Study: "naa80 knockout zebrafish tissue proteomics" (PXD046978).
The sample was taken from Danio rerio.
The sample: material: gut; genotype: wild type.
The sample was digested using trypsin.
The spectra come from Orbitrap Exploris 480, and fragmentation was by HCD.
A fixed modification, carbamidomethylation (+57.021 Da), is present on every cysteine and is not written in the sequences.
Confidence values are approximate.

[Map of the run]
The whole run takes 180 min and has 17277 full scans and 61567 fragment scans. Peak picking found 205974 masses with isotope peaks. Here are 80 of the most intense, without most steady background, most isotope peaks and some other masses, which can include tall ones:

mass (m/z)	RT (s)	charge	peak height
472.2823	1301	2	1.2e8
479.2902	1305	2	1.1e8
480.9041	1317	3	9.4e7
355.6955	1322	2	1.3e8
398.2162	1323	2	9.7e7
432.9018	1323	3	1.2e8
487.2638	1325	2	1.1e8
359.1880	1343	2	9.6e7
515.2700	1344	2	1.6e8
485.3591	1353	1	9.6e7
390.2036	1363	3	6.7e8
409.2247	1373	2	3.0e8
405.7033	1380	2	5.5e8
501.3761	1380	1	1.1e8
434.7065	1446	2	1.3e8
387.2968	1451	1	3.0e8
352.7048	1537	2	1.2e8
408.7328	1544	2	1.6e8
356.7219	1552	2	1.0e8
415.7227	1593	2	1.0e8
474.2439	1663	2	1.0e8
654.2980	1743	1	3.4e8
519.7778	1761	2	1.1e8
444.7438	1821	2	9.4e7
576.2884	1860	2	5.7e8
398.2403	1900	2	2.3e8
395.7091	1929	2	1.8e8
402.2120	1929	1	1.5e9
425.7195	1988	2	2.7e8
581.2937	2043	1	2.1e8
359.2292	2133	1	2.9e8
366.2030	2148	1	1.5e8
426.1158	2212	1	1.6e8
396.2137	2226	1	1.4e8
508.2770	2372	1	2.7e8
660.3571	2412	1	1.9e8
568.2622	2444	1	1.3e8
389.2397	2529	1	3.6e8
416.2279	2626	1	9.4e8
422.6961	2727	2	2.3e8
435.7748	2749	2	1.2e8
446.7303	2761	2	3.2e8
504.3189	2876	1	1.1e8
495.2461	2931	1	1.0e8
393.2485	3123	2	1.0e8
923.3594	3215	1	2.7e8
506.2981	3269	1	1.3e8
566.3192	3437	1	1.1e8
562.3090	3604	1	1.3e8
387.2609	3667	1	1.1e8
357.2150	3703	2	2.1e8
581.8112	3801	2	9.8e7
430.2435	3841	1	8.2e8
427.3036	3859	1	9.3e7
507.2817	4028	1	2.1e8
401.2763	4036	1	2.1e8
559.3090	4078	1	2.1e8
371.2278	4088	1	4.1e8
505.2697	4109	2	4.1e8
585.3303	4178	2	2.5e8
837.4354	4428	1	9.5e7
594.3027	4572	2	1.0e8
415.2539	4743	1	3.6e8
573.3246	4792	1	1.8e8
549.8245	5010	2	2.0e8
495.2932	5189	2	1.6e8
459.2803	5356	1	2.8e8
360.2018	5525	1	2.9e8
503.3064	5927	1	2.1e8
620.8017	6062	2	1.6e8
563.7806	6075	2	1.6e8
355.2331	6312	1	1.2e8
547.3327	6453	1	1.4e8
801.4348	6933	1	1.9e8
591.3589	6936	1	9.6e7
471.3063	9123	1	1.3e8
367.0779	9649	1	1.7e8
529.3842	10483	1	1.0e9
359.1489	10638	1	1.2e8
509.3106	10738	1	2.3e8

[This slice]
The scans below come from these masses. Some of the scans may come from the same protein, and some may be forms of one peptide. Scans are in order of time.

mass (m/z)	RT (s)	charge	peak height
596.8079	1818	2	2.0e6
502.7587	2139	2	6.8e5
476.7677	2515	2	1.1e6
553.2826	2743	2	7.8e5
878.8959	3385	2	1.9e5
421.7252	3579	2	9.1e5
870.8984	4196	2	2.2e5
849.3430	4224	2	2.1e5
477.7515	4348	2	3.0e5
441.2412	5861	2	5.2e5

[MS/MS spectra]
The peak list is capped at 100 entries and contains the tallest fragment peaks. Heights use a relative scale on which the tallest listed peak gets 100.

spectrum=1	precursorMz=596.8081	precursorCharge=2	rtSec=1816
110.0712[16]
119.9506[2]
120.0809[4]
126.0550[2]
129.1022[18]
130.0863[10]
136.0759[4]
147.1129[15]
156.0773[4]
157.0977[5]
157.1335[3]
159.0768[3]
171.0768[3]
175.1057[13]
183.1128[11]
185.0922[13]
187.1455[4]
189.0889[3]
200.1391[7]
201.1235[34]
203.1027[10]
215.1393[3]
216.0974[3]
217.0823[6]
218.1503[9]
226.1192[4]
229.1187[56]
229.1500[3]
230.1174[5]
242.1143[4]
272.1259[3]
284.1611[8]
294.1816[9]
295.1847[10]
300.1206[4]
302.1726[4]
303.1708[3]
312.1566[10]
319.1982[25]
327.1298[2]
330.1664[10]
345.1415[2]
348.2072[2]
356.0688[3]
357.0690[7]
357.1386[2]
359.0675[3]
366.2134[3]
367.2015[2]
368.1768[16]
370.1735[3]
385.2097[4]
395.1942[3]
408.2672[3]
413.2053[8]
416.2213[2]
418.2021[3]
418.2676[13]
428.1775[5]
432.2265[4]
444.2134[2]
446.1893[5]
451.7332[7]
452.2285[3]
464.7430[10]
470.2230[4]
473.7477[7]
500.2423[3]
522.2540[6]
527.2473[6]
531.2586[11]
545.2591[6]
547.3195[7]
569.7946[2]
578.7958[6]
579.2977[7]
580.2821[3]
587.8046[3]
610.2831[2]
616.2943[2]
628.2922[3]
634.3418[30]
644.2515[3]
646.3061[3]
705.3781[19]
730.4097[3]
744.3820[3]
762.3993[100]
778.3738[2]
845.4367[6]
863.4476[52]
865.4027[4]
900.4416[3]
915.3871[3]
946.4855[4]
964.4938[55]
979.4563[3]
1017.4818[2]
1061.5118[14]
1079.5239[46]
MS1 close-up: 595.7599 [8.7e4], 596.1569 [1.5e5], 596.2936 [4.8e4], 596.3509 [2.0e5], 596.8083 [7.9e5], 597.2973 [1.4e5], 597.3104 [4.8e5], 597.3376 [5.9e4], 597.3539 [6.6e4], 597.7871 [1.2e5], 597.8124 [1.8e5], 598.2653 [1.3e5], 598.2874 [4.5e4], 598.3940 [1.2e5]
Possible sequences:
#1 IDTTGASEVTAK	99%
Protein: Lysozyme g (lygl1, Q6DH80)
Annotation: 129.1022: y1-H2O, 130.0863: y1-NH3, 147.1129: y1, 159.0768: internal TG, 185.0922: internal TT-H2O, 189.0889: internal DT-CO, 200.1391: y2-H2O, 201.1235: a2, 203.1027: internal TT, 216.0974: internal GAS, 217.0823: internal DT, 218.1503: y2, 229.1187: b2, 302.1726: a3, 312.1566: b3-H2O, 319.1982: y3, 330.1664: b3, 345.1415: internal GASE, 413.2053: b4-H2O, 418.2676: y4, 432.2265: y9++, 470.2230: b5-H2O, 473.7477: y10-H2O++, 531.2586: y11-H2O++, 587.8046: p-H2O++, 628.2922: b7-H2O, 634.3418: y6, 646.3061: b7, 705.3781: y7, 762.3993: y8, 845.4367: y9-H2O, 863.4476: y9, 946.4855: y10-H2O, 964.4938: y10, 1061.5118: y11-H2O, 1079.5239: y11

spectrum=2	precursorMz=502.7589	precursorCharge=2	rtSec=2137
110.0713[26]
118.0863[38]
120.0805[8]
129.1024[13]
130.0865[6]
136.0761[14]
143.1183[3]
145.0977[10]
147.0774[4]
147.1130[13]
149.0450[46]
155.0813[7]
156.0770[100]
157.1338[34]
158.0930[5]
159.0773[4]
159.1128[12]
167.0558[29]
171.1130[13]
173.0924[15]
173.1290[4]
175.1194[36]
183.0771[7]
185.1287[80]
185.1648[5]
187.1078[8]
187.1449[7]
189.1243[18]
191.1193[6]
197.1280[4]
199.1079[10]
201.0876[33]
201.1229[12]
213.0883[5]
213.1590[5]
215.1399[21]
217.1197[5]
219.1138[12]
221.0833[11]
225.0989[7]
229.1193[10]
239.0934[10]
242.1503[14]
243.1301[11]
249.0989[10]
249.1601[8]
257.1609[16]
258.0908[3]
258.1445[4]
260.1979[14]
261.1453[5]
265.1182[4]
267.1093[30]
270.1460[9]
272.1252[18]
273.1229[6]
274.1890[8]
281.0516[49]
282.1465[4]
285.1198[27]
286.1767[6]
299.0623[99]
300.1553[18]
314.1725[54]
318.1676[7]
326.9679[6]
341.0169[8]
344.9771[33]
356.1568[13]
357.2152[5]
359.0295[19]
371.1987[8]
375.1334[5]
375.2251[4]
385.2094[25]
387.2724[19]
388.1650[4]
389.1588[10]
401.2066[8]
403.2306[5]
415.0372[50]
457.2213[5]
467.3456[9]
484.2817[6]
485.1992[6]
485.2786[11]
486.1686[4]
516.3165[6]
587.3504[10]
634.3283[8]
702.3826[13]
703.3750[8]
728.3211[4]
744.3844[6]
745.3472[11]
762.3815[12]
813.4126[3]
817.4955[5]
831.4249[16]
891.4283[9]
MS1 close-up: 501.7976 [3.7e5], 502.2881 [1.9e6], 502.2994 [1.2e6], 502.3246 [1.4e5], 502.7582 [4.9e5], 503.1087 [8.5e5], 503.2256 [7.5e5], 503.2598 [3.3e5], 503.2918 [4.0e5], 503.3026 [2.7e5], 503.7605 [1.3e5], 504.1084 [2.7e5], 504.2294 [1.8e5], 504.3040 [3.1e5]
Possible sequences:
#1 LEQCVDLK	75%
Protein: F-box only protein 50 (nccrp1, Q568V3), if the peptide is right
Annotation: 129.1024: y1-H2O, 130.0865: y1-NH3, 147.1130: y1, 215.1399: a2, 243.1301: b2, 260.1979: y2, 357.2152: y3-H2O, 371.1987: b3, 375.2251: y3, 634.3283: y5, 744.3844: y6-H2O, 745.3472: y6-NH3, 762.3815: y6, 891.4283: y7

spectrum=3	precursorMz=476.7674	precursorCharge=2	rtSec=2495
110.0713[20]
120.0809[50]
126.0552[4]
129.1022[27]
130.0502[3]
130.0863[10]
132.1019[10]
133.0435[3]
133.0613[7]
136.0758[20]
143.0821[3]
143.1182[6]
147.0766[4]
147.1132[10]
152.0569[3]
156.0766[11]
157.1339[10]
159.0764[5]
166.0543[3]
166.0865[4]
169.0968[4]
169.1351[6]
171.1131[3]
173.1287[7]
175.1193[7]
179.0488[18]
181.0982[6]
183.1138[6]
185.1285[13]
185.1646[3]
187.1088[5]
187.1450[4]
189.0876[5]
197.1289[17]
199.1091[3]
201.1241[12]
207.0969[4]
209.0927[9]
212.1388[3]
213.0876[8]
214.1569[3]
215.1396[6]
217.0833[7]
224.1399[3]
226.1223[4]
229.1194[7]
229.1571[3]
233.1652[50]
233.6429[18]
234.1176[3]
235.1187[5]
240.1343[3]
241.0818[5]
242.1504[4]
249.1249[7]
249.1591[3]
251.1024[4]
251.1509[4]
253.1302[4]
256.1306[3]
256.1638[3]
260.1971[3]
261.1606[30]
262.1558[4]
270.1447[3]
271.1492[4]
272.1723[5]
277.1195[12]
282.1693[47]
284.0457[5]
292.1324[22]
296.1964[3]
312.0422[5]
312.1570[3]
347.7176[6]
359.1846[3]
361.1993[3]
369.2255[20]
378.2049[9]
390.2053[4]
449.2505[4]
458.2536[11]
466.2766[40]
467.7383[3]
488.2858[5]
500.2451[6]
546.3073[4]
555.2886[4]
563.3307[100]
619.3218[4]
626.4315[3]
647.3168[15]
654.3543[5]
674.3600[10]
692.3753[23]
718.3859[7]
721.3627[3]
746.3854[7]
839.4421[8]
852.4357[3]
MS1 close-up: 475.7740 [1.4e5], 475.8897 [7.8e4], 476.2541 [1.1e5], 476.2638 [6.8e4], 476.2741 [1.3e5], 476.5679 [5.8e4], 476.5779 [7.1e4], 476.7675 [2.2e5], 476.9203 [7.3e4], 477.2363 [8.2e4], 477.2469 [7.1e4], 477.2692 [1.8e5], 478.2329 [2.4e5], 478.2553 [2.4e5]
Possible sequences:
#1 IFEPPPPR	99%
Protein: ATP-dependent RNA helicase DHX15 (dhx15, E7F3I8)
Annotation: 120.0809: imm(F), 175.1193: y1, 233.1652: a2, 233.6429: y4++, 249.1249: internal FE-CO, 261.1606: b2, 272.1723: y2, 277.1195: internal FE, 282.1693: y5++, 369.2255: y3, 390.2053: b3, 449.2505: y4-NH3, 466.2766: y4, 546.3073: y5-NH3, 563.3307: y5, 674.3600: y6-H2O, 692.3753: y6, 839.4421: y7

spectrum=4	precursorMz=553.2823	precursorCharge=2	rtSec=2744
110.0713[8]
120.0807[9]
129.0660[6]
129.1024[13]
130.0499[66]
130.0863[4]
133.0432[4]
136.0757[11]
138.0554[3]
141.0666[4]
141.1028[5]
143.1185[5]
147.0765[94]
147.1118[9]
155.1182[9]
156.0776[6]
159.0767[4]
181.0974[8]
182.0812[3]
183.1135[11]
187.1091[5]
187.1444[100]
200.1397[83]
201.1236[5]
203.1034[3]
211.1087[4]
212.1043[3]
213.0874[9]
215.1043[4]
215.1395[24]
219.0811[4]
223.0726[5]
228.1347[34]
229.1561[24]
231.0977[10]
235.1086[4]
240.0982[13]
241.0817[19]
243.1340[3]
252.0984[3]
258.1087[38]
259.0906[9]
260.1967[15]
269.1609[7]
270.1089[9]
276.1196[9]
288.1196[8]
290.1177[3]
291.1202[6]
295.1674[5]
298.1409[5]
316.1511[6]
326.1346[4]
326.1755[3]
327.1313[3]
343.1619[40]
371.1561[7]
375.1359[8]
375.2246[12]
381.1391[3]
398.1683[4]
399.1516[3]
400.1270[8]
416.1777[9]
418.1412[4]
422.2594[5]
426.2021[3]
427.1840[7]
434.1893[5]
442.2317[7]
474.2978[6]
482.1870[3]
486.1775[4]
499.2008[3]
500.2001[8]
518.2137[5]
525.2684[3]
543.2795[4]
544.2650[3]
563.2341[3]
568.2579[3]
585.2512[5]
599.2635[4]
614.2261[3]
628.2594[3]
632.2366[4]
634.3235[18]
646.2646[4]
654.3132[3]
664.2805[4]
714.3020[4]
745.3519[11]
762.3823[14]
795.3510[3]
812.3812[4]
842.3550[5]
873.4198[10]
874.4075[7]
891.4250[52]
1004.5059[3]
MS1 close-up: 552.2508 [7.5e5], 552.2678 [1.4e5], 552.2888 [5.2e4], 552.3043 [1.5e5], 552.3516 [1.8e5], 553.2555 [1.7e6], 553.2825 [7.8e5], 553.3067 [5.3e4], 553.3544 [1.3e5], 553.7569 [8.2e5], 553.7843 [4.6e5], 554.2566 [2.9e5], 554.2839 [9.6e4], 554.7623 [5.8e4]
Possible sequences:
#1 TLEQCVDLK	99%
Protein: F-box only protein 50 (nccrp1, Q568V3)
Annotation: 129.1024: y1-H2O, 130.0863: y1-NH3, 133.0432: imm(C(cam)), 147.1118: y1, 187.1444: a2, 215.1395: b2, 260.1967: y2, 375.1359: internal CVD, 375.2246: y3, 400.1270: internal EQC-H2O, 418.1412: internal EQC, 474.2978: y4, 634.3235: y5, 745.3519: y6-NH3, 762.3823: y6, 873.4198: y7-H2O, 891.4250: y7, 1004.5059: y8

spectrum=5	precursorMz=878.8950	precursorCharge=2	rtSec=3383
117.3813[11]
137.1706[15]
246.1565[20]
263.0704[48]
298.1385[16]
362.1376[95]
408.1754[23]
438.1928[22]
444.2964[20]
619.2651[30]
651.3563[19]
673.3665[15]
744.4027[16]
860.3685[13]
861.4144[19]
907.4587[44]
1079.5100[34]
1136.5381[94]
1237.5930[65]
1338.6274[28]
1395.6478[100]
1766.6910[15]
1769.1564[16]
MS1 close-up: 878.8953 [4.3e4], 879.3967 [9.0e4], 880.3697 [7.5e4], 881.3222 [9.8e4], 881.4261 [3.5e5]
Possible sequences:
#1 M(ox)DVGTTGGDYANDVVAR	99%
Protein: Lysozyme g (lygl1, Q6DH80)
Annotation: 246.1565: y2, 263.0704: b2, 298.1385: b3-CH4SO, 362.1376: b3, 444.2964: y4, 673.3665: y6, 744.4027: y7, 907.4587: y8, 1079.5100: y10, 1136.5381: y11, 1237.5930: y12, 1338.6274: y13, 1395.6478: y14

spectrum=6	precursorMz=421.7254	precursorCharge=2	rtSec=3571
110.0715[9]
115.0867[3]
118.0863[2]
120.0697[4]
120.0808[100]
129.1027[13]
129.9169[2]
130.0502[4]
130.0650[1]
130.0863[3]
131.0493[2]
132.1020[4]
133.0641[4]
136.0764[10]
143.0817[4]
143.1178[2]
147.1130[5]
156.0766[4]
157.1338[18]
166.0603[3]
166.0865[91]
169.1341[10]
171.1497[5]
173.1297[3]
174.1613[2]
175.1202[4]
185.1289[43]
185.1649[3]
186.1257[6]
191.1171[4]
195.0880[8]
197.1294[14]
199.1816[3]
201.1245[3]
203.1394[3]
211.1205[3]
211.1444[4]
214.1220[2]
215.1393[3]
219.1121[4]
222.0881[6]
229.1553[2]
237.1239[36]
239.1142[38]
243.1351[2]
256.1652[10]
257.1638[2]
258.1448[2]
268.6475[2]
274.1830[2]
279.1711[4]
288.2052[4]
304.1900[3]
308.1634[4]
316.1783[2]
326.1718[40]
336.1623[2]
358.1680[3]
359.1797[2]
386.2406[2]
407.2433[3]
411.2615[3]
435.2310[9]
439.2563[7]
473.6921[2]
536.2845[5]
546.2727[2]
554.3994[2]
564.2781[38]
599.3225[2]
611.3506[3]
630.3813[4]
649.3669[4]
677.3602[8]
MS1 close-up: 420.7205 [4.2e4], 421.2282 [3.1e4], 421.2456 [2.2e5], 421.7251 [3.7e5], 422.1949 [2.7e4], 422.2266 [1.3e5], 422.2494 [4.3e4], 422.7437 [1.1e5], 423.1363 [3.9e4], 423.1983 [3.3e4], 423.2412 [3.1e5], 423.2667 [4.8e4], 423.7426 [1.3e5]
Possible sequences:
#1 THPVEIF	90%
Protein: ATP-dependent RNA helicase DHX15 (dhx15, E7F3I8)
Annotation: 110.0715: imm(H), 120.0808: imm(F), 166.0865: y1, 169.1341: internal PV-CO, 197.1294: internal PV, 211.1205: a2, 215.1393: internal EI-CO, 239.1142: b2, 243.1351: internal EI, 279.1711: y2, 308.1634: internal PVE-H2O, 326.1718: internal PVE, 336.1623: b3, 407.2433: a4, 435.2310: b4, 439.2563: internal PVEI, 536.2845: a5, 546.2727: b5-H2O, 564.2781: b5, 649.3669: a6, 677.3602: b6

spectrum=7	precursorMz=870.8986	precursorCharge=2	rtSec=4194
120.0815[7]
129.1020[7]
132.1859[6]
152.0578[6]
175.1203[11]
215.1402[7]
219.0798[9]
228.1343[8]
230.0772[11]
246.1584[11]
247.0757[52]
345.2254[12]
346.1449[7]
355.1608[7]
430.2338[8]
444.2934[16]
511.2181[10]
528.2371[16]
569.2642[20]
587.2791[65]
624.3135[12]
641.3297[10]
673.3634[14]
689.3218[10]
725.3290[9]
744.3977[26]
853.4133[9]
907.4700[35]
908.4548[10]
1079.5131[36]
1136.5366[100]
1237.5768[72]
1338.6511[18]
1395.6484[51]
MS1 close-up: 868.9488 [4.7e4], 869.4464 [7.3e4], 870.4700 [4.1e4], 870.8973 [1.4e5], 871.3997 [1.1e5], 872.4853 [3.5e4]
Against scan 5, this peptide measures about 15.99 Da lighter. Recurring here: that scan's y6, y7, y8, y10, y11, y12, y13 and y14. Moved by the same mass: scan 5's b2 to 247.0757, b3 to 346.1449.
Possible sequences:
#1 MDVGTTGGDYANDVVAR	99%
Protein: Lysozyme g (lygl1, Q6DH80)
Annotation: 175.1203: y1, 219.0798: a2, 230.0772: internal ND, 246.1584: y2, 247.0757: b2, 345.2254: y3, 346.1449: b3, 444.2934: y4, 673.3634: y6, 689.3218: y14-H2O++, 744.3977: y7, 907.4700: y8, 1079.5131: y10, 1136.5366: y11, 1237.5768: y12, 1338.6511: y13, 1395.6484: y14

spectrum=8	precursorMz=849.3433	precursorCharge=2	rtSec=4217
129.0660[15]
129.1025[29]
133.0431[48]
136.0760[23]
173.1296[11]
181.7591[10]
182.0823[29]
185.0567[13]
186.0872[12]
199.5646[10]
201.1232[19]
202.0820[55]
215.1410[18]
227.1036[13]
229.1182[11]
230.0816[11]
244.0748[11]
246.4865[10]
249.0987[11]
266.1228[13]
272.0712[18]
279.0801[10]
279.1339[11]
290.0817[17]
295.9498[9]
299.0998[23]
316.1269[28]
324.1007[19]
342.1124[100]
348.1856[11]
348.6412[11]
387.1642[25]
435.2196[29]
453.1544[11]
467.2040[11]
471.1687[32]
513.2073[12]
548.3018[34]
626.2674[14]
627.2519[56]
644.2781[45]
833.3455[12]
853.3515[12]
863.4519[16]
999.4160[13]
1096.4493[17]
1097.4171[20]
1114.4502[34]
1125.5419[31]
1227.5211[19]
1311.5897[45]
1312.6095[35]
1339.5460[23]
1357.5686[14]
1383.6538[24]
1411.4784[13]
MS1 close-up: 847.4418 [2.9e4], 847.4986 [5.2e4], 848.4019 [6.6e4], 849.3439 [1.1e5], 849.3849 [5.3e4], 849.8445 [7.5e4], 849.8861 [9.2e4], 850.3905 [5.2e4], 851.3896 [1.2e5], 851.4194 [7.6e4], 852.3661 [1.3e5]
Possible sequences:
#1 QHTYNPEEDLECY	99%
Protein: F-box only protein 50 (nccrp1, Q568V3)
Annotation: 133.0431: imm(C(cam)), 136.0760: imm(Y), 182.0823: y1, 249.0987: b2-NH3, 266.1228: b2, 324.1007: y2-H2O, 342.1124: y2, 471.1687: internal PEED, 513.2073: b4-NH3, 626.2674: b5-H2O, 627.2519: b5-NH3, 644.2781: b5, 853.3515: b7-NH3, 999.4160: b8, 1096.4493: b9-H2O, 1097.4171: b9-NH3, 1114.4502: b9, 1227.5211: b10, 1339.5460: b11-NH3

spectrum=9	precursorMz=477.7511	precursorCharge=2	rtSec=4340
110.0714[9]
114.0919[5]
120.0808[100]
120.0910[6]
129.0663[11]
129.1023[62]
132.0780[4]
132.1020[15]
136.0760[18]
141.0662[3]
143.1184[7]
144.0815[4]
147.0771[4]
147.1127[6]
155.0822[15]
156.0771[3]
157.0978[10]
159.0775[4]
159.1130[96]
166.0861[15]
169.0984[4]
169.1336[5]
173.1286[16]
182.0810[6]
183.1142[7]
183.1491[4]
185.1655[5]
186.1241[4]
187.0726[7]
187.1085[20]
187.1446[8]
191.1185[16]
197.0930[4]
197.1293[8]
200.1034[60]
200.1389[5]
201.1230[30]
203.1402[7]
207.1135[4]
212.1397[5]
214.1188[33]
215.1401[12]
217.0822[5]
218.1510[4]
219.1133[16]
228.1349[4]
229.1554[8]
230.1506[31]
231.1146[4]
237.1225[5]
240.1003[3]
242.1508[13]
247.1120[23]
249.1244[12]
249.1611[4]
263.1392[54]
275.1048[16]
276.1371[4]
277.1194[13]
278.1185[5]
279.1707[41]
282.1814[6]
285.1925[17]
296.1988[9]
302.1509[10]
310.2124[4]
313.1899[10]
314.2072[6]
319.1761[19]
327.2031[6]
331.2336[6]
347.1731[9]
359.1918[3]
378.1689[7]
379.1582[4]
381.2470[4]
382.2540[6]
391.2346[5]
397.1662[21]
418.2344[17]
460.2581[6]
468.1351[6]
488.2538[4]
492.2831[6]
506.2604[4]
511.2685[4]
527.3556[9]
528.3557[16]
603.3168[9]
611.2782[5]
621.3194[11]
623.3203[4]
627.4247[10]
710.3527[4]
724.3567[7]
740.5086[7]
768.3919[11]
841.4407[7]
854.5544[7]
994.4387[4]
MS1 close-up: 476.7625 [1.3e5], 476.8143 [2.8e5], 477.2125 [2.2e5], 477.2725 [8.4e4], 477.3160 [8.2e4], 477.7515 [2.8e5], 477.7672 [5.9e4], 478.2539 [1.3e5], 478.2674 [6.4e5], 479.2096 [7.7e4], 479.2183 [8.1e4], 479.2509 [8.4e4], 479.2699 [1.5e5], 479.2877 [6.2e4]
Possible sequences:
#1 SVFETKPF	90%
Protein: F-box only protein 50 (nccrp1, Q568V3)
Annotation: 120.0808: imm(F), 159.1130: a2, 166.0861: y1, 169.0984: b2-H2O, 187.1085: b2, 263.1392: y2, 327.2031: internal TKP, 359.1918: internal ETK, 378.1689: internal FET, 391.2346: y3, 492.2831: y4, 506.2604: internal FETK, 603.3168: y5-H2O, 621.3194: y5, 768.3919: y6

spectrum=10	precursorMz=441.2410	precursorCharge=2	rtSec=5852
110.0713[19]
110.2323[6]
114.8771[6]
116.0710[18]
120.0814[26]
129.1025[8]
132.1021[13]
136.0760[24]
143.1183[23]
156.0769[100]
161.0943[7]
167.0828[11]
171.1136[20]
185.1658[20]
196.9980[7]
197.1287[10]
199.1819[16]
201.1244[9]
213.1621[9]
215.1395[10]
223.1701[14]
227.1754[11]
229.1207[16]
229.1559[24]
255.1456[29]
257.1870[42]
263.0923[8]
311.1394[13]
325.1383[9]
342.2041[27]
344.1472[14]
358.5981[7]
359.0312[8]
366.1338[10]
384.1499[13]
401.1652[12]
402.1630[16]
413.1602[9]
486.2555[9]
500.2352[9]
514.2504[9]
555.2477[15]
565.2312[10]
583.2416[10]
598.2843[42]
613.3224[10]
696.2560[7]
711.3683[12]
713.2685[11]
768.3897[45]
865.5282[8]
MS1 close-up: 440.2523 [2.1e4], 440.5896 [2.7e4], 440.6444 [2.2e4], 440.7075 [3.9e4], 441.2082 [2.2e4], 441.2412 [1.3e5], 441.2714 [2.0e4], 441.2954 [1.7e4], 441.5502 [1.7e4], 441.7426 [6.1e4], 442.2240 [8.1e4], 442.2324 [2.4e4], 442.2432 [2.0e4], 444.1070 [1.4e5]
Possible sequences:
#1 LGIDDLVH	99%
Protein: ATP-dependent RNA helicase DHX15 (dhx15, E7F3I8)
Annotation: 110.0713: imm(H), 143.1183: a2, 156.0769: y1, 171.1136: b2, 255.1456: y2, 344.1472: internal IDD, 401.1652: internal GIDD, 486.2555: a5, 514.2504: b5, 598.2843: y5, 711.3683: y6, 768.3897: y7

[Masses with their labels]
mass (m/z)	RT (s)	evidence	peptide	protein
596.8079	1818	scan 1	IDTTGASEVTAK	lygl1
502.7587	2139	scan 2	LEQCVDLK (uncertain)	nccrp1, if the peptide is right
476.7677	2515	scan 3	IFEPPPPR	dhx15
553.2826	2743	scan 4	TLEQCVDLK	nccrp1
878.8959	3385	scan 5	M(ox)DVGTTGGDYANDVVAR	lygl1
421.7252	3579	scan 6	THPVEIF	dhx15
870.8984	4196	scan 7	MDVGTTGGDYANDVVAR	lygl1
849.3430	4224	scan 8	QHTYNPEEDLECY	nccrp1
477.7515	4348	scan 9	SVFETKPF	nccrp1
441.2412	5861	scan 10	LGIDDLVH	dhx15

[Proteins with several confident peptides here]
- Scans 1, 5 and 7: 2 peptides of Lysozyme g (lygl1, Q6DH80). These scans cover residues 22-33 and 171-187 of its 196 residues.
- Scans 3, 6 and 10: 3 peptides of ATP-dependent RNA helicase DHX15 (dhx15, E7F3I8). These scans cover residues 290-296, 374-381 and 491-498 of its 769 residues.
- Scans 4, 8 and 9: 3 peptides of F-box only protein 50 (nccrp1, Q568V3). These scans cover residues 30-37, 113-121 and 170-182 of its 237 residues. Scan 2 may belong here too.